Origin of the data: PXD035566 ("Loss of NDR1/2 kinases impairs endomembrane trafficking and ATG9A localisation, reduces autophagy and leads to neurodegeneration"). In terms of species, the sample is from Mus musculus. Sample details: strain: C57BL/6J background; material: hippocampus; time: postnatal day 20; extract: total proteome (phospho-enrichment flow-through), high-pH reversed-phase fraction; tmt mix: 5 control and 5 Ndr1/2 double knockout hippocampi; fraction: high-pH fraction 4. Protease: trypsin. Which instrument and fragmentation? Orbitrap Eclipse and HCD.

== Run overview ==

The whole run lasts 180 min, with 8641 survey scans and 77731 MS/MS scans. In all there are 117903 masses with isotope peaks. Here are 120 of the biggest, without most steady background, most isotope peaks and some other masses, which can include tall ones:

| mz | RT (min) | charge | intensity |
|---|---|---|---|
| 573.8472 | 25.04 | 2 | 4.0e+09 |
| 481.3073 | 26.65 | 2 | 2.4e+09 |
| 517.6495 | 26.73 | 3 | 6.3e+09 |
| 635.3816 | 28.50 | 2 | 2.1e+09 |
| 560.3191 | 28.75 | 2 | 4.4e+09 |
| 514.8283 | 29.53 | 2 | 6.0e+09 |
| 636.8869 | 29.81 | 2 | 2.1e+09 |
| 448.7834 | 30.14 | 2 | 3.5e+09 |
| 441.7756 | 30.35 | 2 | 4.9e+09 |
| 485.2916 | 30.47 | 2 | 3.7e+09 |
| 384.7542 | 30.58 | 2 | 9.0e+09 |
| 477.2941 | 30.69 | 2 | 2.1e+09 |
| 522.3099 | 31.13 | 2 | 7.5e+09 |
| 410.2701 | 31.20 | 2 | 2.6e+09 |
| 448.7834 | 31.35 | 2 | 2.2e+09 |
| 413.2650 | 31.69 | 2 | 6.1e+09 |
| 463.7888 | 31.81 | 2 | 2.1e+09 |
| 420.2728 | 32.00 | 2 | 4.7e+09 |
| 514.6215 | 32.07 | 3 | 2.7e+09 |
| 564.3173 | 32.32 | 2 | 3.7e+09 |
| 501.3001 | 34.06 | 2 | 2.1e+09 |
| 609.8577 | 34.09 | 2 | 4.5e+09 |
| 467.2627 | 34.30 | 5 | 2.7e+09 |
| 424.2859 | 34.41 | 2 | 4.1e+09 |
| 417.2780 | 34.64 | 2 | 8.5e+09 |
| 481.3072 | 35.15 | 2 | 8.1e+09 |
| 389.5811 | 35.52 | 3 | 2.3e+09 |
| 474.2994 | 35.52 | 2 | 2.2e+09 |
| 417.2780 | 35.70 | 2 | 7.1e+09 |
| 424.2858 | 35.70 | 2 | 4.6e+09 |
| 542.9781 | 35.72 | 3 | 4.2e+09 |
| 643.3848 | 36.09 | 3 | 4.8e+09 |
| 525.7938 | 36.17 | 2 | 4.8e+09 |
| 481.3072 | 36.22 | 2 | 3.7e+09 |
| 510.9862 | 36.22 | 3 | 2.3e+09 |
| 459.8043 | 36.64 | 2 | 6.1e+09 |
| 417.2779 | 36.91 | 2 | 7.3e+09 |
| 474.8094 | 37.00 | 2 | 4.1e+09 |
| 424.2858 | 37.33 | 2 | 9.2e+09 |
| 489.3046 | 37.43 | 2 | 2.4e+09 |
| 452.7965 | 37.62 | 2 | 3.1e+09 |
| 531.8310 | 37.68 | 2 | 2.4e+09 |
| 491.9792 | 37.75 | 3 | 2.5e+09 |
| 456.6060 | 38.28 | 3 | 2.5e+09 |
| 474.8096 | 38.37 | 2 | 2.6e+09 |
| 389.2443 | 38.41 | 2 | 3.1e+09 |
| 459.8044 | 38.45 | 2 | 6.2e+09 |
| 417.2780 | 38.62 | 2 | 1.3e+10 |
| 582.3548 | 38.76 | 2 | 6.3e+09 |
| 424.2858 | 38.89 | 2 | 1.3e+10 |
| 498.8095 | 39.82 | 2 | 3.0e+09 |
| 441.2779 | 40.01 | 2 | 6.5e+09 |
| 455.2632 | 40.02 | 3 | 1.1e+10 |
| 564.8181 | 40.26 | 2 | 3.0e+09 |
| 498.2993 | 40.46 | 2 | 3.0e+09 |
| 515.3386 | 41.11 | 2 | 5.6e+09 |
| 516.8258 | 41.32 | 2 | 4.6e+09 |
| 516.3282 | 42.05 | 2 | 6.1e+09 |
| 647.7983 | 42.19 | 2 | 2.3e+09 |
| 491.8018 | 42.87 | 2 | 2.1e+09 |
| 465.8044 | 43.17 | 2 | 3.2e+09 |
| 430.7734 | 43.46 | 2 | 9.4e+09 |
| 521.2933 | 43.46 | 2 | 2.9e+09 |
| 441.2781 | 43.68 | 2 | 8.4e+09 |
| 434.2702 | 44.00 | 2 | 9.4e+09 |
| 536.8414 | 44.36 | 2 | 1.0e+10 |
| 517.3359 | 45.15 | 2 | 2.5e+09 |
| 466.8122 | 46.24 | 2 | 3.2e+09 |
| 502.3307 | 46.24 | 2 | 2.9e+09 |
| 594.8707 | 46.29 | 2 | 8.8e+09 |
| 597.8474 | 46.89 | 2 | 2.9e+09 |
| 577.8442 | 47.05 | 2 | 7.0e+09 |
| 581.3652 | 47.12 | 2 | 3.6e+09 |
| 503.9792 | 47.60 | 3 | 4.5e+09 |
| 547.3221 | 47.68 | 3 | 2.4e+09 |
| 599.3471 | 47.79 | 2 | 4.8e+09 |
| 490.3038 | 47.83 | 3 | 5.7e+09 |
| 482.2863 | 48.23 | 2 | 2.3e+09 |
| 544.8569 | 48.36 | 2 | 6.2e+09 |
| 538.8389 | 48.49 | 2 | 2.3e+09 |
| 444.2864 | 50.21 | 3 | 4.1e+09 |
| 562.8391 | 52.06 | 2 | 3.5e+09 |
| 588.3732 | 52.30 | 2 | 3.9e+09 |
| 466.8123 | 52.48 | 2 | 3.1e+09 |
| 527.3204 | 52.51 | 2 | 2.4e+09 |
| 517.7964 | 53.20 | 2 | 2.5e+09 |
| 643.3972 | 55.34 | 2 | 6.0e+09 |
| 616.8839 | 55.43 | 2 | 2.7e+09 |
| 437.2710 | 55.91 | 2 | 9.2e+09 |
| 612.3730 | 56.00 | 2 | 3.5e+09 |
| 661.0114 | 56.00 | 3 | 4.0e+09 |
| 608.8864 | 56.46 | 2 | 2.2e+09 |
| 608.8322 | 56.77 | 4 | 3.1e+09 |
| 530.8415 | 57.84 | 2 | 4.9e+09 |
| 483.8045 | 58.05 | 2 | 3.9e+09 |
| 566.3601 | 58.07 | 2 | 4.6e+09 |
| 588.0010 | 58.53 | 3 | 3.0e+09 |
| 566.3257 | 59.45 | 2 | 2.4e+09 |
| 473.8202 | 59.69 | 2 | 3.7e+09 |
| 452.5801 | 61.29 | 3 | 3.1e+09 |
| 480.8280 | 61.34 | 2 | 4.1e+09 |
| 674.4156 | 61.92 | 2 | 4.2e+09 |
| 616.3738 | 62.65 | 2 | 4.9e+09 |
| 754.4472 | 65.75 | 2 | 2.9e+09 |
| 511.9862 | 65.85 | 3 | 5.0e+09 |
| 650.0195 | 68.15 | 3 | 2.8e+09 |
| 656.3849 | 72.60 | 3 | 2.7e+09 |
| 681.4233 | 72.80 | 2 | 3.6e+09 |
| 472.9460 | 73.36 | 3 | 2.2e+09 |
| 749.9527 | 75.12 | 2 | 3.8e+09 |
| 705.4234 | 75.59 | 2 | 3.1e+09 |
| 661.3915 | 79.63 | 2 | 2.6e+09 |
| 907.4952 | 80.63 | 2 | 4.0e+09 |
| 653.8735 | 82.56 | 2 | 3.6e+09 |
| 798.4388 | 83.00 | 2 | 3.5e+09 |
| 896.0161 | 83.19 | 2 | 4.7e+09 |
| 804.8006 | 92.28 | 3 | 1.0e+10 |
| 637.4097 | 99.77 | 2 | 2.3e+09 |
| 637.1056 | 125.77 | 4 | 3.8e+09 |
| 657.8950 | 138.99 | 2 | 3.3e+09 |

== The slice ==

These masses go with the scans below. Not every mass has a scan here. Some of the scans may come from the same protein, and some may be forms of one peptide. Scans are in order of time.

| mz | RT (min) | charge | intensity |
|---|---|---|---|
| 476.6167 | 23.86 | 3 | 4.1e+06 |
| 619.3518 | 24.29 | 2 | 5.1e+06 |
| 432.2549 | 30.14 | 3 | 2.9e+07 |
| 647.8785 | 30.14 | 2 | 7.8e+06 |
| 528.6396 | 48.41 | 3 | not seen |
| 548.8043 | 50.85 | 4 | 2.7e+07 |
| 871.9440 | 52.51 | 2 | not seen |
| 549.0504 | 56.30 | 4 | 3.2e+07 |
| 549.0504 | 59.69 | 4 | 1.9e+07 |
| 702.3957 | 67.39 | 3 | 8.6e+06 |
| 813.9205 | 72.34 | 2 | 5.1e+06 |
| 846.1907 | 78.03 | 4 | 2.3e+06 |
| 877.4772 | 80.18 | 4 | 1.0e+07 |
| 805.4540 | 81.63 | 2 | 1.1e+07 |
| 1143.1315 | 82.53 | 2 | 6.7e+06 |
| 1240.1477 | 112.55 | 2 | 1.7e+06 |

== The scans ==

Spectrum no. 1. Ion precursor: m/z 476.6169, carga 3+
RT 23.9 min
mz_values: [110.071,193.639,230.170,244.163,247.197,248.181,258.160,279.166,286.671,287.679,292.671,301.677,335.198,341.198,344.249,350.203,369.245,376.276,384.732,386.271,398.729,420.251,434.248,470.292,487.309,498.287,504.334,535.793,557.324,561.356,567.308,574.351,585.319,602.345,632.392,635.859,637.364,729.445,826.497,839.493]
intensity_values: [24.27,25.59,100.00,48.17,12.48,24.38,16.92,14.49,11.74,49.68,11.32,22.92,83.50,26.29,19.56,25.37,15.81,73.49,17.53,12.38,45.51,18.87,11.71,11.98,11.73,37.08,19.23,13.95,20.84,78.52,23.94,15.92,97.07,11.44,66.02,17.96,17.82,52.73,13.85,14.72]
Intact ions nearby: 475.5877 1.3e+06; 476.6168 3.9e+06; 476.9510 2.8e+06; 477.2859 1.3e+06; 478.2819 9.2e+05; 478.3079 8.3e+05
ID: [TMT6plex]-RESPPAGQK[TMT6plex]
ID confidence: 99%
Matched peaks: 376.276 [y1+] | 504.334 [y2+] | 561.356 [y3+] | 632.392 [y4+] | 729.445 [y5+] | 826.497 [y6+] | 386.271 [b1+] | 193.639 [b1++] | 258.160 [b2++] | 602.345 [b3+] | 301.677 [b3++] | 350.203 [b4++] | 398.729 [b5++] | 434.248 [b6++] | 487.309 [y2-NH3+] | 498.287 [b2-NH3+] | 585.319 [b3-NH3+] | 292.671 [b3-H2O++] | 341.198 [b4-H2O++] | 574.351 [a3+] | 230.170 [cleaved tag]

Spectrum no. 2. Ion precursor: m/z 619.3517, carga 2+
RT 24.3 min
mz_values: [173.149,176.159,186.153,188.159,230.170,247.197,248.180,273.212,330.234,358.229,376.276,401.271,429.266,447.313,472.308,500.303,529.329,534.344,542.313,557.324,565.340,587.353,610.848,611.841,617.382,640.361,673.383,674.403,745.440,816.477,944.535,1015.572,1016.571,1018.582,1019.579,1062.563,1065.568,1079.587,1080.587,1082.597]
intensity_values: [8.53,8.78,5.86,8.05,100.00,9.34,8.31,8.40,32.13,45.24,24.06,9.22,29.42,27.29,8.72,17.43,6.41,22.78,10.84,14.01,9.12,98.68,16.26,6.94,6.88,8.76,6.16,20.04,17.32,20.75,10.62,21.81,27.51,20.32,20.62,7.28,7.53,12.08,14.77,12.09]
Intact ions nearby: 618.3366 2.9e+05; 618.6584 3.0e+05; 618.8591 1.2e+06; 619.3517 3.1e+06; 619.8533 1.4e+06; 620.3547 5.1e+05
ID: [TMT6plex]-QAAGM[Oxidation]SAK[TMT6plex]
ID confidence: 99%
Matched peaks: 376.276 [y1+] | 447.313 [y2+] | 534.344 [y3+] | 358.229 [b1+] | 429.266 [b2+] | 500.303 [b3+] | 557.324 [b4+] | 617.382 [y4-CH4SO+] | 674.403 [y5-CH4SO+] | 745.440 [y6-CH4SO+] | 816.477 [y7-CH4SO+] | 640.361 [b5-CH4SO+] | 330.234 [a1+] | 401.271 [a2+] | 472.308 [a3+] | 529.329 [a4+] | 587.353 [prec-CH4SO++] | 230.170 [cleaved tag]

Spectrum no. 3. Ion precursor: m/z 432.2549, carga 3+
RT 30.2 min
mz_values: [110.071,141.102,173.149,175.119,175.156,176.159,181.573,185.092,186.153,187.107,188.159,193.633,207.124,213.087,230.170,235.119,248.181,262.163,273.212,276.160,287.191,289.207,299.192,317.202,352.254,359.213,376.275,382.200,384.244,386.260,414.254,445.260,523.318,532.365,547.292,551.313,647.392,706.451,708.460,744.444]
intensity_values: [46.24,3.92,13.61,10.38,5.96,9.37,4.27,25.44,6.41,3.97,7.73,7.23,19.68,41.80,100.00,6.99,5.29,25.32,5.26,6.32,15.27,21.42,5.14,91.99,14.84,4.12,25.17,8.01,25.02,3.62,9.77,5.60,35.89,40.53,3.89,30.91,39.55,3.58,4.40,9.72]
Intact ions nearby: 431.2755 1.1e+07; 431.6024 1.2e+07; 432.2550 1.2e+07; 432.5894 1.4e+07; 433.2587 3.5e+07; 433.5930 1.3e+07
ID: [TMT6plex]-SPHPDVGK[TMT6plex]
ID confidence: 99%
Matched peaks: 376.275 [y1+] | 532.365 [y3+] | 647.392 [y4+] | 744.444 [y5+] | 317.202 [b1+] | 414.254 [b2+] | 551.313 [b3+] | 276.160 [b3++] | 382.200 [b5++] | 289.207 [a1+] | 386.260 [a2+] | 523.318 [a3+] | 185.092 [PD-CO internal] | 207.124 [PH-CO internal] | 213.087 [PD internal] | 235.119 [PH internal] | 110.071 [H immonium] | 230.170 [cleaved tag]

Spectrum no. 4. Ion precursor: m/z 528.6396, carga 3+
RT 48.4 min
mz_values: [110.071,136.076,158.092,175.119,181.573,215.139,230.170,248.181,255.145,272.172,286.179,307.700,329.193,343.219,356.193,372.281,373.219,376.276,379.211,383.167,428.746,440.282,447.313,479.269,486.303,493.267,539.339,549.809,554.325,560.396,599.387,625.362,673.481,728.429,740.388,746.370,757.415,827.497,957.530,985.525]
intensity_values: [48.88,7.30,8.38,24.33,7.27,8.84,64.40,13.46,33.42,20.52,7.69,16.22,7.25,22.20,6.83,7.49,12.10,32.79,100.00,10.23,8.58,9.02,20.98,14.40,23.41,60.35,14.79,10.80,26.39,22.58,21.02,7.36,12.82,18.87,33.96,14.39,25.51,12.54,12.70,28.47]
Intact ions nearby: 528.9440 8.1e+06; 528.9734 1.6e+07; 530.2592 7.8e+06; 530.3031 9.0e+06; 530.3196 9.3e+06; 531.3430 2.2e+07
ID: [TMT6plex]-RANADVEIITPR
ID confidence: 99%
Matched peaks: 175.119 [y1+] | 272.172 [y2+] | 373.219 [y3+] | 486.303 [y4+] | 599.387 [y5+] | 728.429 [y6+] | 827.497 [y7+] | 286.179 [b3++] | 757.415 [b5+] | 379.211 [b5++] | 428.746 [b6++] | 985.525 [b7+] | 493.267 [b7++] | 549.809 [b8++] | 158.092 [y1-NH3+] | 255.145 [y2-NH3+] | 356.193 [y3-NH3+] | 440.282 [b2-NH3+] | 554.325 [b3-NH3+] | 625.362 [b4-NH3+] | 740.388 [b5-NH3+] | 957.530 [a7+] | 215.139 [IT internal] | 230.170 [cleaved tag]

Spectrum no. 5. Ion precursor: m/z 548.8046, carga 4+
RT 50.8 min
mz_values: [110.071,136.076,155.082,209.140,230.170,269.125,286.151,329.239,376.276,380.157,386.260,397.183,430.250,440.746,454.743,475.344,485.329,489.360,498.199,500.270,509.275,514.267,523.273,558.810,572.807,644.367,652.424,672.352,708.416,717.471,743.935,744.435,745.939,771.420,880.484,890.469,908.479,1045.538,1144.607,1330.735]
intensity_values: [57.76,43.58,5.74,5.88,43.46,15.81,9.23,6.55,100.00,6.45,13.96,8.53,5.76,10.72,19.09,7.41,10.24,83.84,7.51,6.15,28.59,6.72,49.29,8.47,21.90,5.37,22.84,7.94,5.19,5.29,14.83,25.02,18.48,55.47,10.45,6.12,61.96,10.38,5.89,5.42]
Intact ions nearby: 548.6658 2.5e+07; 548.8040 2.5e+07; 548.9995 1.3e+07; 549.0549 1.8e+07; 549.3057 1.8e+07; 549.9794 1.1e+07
ID: [TMT6plex]-VGVNGDHHVPGNQYLK[TMT6plex]
ID confidence: 99%
Matched peaks: 376.276 [y1+] | 489.360 [y2+] | 652.424 [y3+] | 329.239 [b1+] | 386.260 [b2+] | 485.329 [b3+] | 771.420 [b6+] | 908.479 [b7+] | 454.743 [b7++] | 1045.538 [b8+] | 523.273 [b8++] | 1144.607 [b9+] | 572.807 [b9++] | 514.267 [b13+++] | 890.469 [b7-H2O+] | 880.484 [a7+] | 155.082 [PG internal] | 269.125 [PGN internal] | 397.183 [PGNQ internal] | 110.071 [H immonium] | 136.076 [Y immonium] | 230.170 [cleaved tag]

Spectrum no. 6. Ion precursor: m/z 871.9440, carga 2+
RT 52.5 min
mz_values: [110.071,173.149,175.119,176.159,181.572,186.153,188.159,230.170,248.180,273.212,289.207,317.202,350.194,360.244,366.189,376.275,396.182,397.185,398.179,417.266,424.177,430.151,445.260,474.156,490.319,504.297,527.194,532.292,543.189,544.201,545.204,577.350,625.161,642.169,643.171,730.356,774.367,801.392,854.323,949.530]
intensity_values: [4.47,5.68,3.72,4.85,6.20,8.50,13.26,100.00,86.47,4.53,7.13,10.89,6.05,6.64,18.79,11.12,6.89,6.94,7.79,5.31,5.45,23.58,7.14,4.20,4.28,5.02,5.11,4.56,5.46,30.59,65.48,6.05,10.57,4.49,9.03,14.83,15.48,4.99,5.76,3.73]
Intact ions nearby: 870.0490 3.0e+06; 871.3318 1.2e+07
ID: [TMT6plex]-SQSM[Oxidation]DAMGLSNK[TMT6plex]
ID confidence: 75%
Also possible: [TMT6plex]-SQSMDAM[Oxidation]GLSNK[TMT6plex] (prob. 10%)
Same sequence; the site is what is uncertain.
Matched peaks (best match): 376.275 [y1+] | 490.319 [y2+] | 577.350 [y3+] | 949.530 [y7+] | 317.202 [b1+] | 445.260 [b2+] | 532.292 [b3+] | 730.356 [b5-CH4SO+] | 801.392 [b6-CH4SO+] | 289.207 [a1+] | 417.266 [a2+] | 504.297 [a3+] | 230.170 [cleaved tag]

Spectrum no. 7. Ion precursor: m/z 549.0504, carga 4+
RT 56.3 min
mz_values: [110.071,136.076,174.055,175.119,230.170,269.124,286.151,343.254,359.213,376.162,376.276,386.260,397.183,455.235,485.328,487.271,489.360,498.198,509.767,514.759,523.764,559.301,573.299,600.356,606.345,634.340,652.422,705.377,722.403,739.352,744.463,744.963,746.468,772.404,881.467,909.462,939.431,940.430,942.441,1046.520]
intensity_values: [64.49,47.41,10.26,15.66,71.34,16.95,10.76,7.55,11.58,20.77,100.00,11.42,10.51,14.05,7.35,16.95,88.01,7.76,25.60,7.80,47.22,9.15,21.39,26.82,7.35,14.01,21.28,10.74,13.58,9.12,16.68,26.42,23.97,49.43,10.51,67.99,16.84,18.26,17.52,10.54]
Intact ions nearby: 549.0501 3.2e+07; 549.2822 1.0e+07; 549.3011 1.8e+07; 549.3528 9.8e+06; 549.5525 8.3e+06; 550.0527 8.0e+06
Against scan 5, this peptide measures about 0.98 Da heavier. Shared peaks include that scan's b2+, b3+, y1+, y2+ and y3+. Moved by the same mass, divided by the ion's charge: that scan's b6+ to 772.404, b7+ to 909.462, b7++ to 455.235, b8+ to 1046.520, b8++ to 523.764.
ID: [TMT6plex]-VGVN[Deamidated]GDHHVPGNQYLK[TMT6plex]
ID confidence: 99%
Matched peaks: 376.276 [y1+] | 489.360 [y2+] | 652.422 [y3+] | 386.260 [b2+] | 485.328 [b3+] | 600.356 [b4+] | 772.404 [b6+] | 909.462 [b7+] | 455.235 [b7++] | 1046.520 [b8+] | 523.764 [b8++] | 573.299 [b9++] | 514.759 [b8-H2O++] | 881.467 [a7+] | 269.124 [PGN internal] | 397.183 [PGNQ internal] | 110.071 [H immonium] | 136.076 [Y immonium] | 230.170 [cleaved tag]

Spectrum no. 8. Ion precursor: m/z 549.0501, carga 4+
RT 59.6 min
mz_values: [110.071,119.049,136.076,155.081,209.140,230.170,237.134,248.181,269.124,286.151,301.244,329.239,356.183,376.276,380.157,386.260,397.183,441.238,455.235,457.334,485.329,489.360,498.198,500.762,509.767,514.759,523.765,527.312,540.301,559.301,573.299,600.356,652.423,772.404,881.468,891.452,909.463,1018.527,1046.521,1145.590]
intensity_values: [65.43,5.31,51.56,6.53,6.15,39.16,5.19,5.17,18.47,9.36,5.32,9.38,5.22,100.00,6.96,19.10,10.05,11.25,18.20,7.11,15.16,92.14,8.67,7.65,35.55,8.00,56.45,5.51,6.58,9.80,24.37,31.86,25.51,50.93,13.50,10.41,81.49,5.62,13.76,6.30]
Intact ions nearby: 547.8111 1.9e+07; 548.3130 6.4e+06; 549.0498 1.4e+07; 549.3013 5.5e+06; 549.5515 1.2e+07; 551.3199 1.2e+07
Same precursor as scan 7, but 3 min later. Shared peaks include that scan's b7+, b7++, b8+, b8++, b9++, y1+, y2+ and y3+.
ID: [TMT6plex]-VGVN[Deamidated]GDHHVPGNQYLK[TMT6plex]
ID confidence: 99%
Matched peaks: 376.276 [y1+] | 489.360 [y2+] | 652.423 [y3+] | 329.239 [b1+] | 386.260 [b2+] | 485.329 [b3+] | 600.356 [b4+] | 772.404 [b6+] | 909.463 [b7+] | 455.235 [b7++] | 1046.521 [b8+] | 523.765 [b8++] | 1145.590 [b9+] | 573.299 [b9++] | 891.452 [b7-H2O+] | 514.759 [b8-H2O++] | 301.244 [a1+] | 457.334 [a3+] | 881.468 [a7+] | 1018.527 [a8+] | 155.081 [PG internal] | 209.140 [HV-CO internal] | 237.134 [HV internal] | 269.124 [PGN internal] | 397.183 [PGNQ internal] | 110.071 [H immonium] | 136.076 [Y immonium] | 230.170 [cleaved tag]

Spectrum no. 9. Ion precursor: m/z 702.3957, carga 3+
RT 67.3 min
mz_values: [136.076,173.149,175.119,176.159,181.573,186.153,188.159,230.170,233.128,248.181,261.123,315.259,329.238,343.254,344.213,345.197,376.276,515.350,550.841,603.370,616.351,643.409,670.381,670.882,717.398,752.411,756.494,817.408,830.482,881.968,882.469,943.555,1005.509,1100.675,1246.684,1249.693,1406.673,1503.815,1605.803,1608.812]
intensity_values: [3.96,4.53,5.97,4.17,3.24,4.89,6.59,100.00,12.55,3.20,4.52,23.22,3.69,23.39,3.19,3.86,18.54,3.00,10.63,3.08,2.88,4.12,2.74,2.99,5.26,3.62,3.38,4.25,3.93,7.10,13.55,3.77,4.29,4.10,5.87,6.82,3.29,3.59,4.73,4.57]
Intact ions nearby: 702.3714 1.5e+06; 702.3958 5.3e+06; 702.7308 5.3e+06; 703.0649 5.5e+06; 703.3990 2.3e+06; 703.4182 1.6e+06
ID: [TMT6plex]-LPYTEGDAQQLQRK[TMT6plex]
ID confidence: 90%
Matched peaks: 376.276 [y1+] | 1100.675 [y7+] | 550.841 [y7++] | 881.968 [y13++] | 343.254 [b1+] | 603.370 [b3+] | 1005.509 [b7+] | 515.350 [y2-NH3+] | 643.409 [y3-NH3+] | 756.494 [y4-NH3+] | 315.259 [a1+] | 136.076 [Y immonium] | 230.170 [cleaved tag] | 882.469 [y13++ isotope]

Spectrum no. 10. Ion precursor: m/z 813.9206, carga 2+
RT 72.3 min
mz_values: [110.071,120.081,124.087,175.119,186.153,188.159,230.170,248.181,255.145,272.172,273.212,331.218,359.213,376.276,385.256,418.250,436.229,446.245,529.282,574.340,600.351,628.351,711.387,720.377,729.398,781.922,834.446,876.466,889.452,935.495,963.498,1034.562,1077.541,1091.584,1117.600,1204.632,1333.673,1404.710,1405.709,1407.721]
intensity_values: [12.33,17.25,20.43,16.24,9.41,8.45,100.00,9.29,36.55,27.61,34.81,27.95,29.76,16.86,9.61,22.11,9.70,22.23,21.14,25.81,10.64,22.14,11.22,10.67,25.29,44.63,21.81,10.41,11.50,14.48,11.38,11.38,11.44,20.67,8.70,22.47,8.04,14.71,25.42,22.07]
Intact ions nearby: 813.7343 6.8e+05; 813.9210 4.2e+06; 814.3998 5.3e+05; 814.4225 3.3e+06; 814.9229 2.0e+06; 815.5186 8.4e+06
ID: [TMT6plex]-ESM[Oxidation]VTFSNTLPR
ID confidence: 99%
Matched peaks: 175.119 [y1+] | 272.172 [y2+] | 385.256 [y3+] | 600.351 [y5+] | 834.446 [y7+] | 935.495 [y8+] | 1034.562 [y9+] | 359.213 [b1+] | 446.245 [b2+] | 255.145 [y2-NH3+] | 1117.600 [y10-CH4SO+] | 1204.632 [y11-CH4SO+] | 529.282 [b3-CH4SO+] | 628.351 [b4-CH4SO+] | 729.398 [b5-CH4SO+] | 876.466 [b6-CH4SO+] | 963.498 [b7-CH4SO+] | 1077.541 [b8-CH4SO+] | 331.218 [a1+] | 418.250 [a2+] | 781.922 [prec-CH4SO++] | 120.081 [F immonium] | 230.170 [cleaved tag]

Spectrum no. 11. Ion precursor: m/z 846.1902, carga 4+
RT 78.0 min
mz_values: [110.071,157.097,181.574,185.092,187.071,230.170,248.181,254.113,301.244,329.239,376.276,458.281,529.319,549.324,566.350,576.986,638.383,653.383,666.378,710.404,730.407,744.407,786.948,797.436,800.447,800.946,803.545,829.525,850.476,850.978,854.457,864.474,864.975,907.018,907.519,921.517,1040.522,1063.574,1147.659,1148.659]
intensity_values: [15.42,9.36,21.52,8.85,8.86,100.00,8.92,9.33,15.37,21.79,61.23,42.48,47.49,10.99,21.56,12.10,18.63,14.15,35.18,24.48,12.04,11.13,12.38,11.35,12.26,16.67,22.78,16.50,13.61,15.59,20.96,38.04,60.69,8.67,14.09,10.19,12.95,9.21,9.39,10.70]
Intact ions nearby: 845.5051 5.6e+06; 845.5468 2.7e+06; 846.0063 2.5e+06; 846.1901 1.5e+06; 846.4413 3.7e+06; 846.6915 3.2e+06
ID: [TMT6plex]-VEAHPENNRPIIQIPSSTEGEGSGSW[Trp->Kynurenin]K[TMT6plex]
ID confidence: 90%
Matched peaks: 376.276 [y1+] | 566.350 [y2+] | 653.383 [y3+] | 710.404 [y4+] | 797.436 [y5+] | 854.457 [y6+] | 1040.522 [y8+] | 329.239 [b1+] | 458.281 [b2+] | 529.319 [b3+] | 666.378 [b4+] | 800.447 [b12++] | 864.474 [b13++] | 549.324 [y2-NH3+] | 301.244 [a1+] | 638.383 [a4+] | 157.097 [PS-CO internal] | 185.092 [PS internal] | 187.071 [EG internal] | 110.071 [H immonium] | 230.170 [cleaved tag] | 800.946 [b12++ isotope] | 864.975 [b13++ isotope]

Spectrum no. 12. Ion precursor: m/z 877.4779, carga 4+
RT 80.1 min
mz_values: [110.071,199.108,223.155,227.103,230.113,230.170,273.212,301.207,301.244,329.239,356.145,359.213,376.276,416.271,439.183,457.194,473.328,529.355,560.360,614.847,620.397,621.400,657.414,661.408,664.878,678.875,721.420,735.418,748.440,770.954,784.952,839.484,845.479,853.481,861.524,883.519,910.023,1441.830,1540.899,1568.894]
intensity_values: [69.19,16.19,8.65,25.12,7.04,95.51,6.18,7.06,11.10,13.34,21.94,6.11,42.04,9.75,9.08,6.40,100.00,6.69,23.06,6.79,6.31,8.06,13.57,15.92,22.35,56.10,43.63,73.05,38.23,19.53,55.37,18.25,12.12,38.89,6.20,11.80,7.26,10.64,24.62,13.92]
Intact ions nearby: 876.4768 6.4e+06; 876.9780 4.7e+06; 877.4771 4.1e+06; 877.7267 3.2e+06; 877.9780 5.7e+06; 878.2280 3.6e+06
ID: [TMT6plex]-VSIQSRPGSSQLVHIPEETQENISTSPK[TMT6plex]
ID confidence: 99%
Matched peaks: 376.276 [y1+] | 473.328 [y2+] | 560.360 [y3+] | 661.408 [y4+] | 748.440 [y5+] | 861.524 [y6+] | 329.239 [b1+] | 416.271 [b2+] | 529.355 [b3+] | 657.414 [b4+] | 614.847 [b10++] | 678.875 [b11++] | 735.418 [b12++] | 1568.894 [b13+] | 784.952 [b13++] | 853.481 [b14++] | 910.023 [b15++] | 883.519 [b6-NH3+] | 301.244 [a1+] | 1540.899 [a13+] | 199.108 [PE-CO internal] | 227.103 [PE internal] | 230.113 [TQ internal] | 356.145 [PEE internal] | 457.194 [PEET internal] | 110.071 [H immonium] | 230.170 [cleaved tag]

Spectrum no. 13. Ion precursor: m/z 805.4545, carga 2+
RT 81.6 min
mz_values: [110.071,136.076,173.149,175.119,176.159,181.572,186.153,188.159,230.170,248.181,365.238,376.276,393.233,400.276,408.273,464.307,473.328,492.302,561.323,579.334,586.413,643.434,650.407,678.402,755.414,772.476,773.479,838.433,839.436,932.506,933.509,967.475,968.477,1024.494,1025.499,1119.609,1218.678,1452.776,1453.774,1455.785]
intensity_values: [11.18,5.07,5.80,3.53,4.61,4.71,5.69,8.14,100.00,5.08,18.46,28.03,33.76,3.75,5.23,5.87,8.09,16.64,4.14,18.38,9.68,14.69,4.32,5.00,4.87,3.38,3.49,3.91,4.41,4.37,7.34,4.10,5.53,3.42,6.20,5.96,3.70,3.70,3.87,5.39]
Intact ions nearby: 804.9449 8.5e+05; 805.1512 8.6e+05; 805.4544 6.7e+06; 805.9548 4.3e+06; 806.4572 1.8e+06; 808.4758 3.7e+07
ID: [TMT6plex]-YVSVC[Carbamidomethyl]EGPLK[TMT6plex]
ID confidence: 99%
Matched peaks: 376.276 [y1+] | 586.413 [y3+] | 643.434 [y4+] | 772.476 [y5+] | 932.506 [y6+] | 393.233 [b1+] | 492.302 [b2+] | 579.334 [b3+] | 678.402 [b4+] | 838.433 [b5+] | 967.475 [b6+] | 1024.494 [b7+] | 561.323 [b3-H2O+] | 365.238 [a1+] | 464.307 [a2+] | 650.407 [a4+] | 136.076 [Y immonium] | 230.170 [cleaved tag]

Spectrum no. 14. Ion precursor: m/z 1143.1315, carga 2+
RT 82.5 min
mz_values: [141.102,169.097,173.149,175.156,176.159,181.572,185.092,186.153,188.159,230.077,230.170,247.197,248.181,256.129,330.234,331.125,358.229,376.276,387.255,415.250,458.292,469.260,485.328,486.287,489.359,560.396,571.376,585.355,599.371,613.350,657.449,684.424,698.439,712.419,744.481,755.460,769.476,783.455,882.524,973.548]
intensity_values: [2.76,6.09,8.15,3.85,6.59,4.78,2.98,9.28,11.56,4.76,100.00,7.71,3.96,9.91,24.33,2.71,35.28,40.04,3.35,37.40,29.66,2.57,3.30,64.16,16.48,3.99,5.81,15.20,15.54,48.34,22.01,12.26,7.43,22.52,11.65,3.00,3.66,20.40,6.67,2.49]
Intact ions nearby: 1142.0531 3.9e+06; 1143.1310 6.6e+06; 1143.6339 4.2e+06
ID: unknown

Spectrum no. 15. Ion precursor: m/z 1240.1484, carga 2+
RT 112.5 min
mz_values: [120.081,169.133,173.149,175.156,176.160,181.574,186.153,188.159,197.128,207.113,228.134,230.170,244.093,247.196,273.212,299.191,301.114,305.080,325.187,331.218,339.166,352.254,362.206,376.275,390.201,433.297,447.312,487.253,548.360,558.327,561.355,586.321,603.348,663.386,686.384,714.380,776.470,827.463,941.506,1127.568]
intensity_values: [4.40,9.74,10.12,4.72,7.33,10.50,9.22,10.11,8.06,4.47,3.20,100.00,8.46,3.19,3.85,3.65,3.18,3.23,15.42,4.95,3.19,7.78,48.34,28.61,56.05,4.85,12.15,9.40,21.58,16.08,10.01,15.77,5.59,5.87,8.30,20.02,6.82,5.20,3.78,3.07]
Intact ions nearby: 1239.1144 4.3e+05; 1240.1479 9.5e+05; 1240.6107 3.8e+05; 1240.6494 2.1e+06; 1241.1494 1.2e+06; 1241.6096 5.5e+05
ID: [TMT6plex]-C[Carbamidomethyl]PVQLNEGVSFQDLDTAK[TMT6plex]
ID confidence: 99%
Matched peaks: 376.275 [y1+] | 447.312 [y2+] | 548.360 [y3+] | 663.386 [y4+] | 776.470 [y5+] | 390.201 [b1+] | 487.253 [b2+] | 586.321 [b3+] | 714.380 [b4+] | 827.463 [b5+] | 941.506 [b6+] | 1127.568 [b8+] | 362.206 [a1+] | 558.327 [a3+] | 686.384 [a4+] | 169.133 [PV-CO internal] | 197.128 [PV internal] | 228.134 [VQ internal] | 244.093 [NE internal] | 301.114 [NEG internal] | 325.187 [PVQ internal] | 120.081 [F immonium] | 230.170 [cleaved tag]

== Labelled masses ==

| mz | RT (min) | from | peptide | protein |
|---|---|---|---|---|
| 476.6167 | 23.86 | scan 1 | [TMT6plex]-RESPPAGQK[TMT6plex] | Rap1gap |
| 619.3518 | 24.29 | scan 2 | [TMT6plex]-QAAGM[Oxidation]SAK[TMT6plex] | Plppr4 |
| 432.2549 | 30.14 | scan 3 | [TMT6plex]-SPHPDVGK[TMT6plex] | Rap1gap |
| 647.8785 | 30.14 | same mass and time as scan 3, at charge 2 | [TMT6plex]-SPHPDVGK[TMT6plex] | Rap1gap |
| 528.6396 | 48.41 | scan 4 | [TMT6plex]-RANADVEIITPR | Plppr4 |
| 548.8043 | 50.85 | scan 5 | [TMT6plex]-VGVNGDHHVPGNQYLK[TMT6plex] | Plppr4 |
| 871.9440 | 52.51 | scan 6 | [TMT6plex]-SQSM[Oxidation]DAMGLSNK[TMT6plex] (site uncertain) | Rap1gap |
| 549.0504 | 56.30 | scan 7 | [TMT6plex]-VGVN[Deamidated]GDHHVPGNQYLK[TMT6plex] | Plppr4 |
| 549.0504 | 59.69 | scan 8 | [TMT6plex]-VGVN[Deamidated]GDHHVPGNQYLK[TMT6plex] | Plppr4 |
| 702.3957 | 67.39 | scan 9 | [TMT6plex]-LPYTEGDAQQLQRK[TMT6plex] | Rap1gap |
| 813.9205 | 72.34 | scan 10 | [TMT6plex]-ESM[Oxidation]VTFSNTLPR | Plppr4 |
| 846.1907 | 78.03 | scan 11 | [TMT6plex]-VEAHPENNRPIIQIPSSTEGEGSGSW[Trp->Kynurenin]K[TMT6plex] | Plppr4 |
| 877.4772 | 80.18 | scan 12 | [TMT6plex]-VSIQSRPGSSQLVHIPEETQENISTSPK[TMT6plex] | Plppr4 |
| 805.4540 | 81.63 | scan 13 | [TMT6plex]-YVSVC[Carbamidomethyl]EGPLK[TMT6plex] | Rimoc1 |
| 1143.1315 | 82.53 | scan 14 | unassigned | - |
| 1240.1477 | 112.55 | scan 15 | [TMT6plex]-C[Carbamidomethyl]PVQLNEGVSFQDLDTAK[TMT6plex] | Rimoc1 |

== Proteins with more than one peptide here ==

- Scans 1, 3, 6 and 9: 4 peptides of Rap1 GTPase-activating protein 1 (Rap1gap, A2ALS5). These scans cover residues 272-285, 439-450, 513-521 and 631-638 of its 663 residues.
- Scans 2, 4, 5, 7, 8, 10, 11 and 12: 6 peptides of Phospholipid phosphatase-related protein type 4 (Plppr4, Q7TME0). These scans cover residues 46-53, 392-403, 409-420, 490-505, 524-551 and 625-651 of its 766 residues.
- Scans 13 and 15: 2 peptides of RAB7A-interacting MON1-CCZ1 complex subunit 1 (Rimoc1, Q8BR90). These scans cover residues 179-196 and 264-273 of its 294 residues.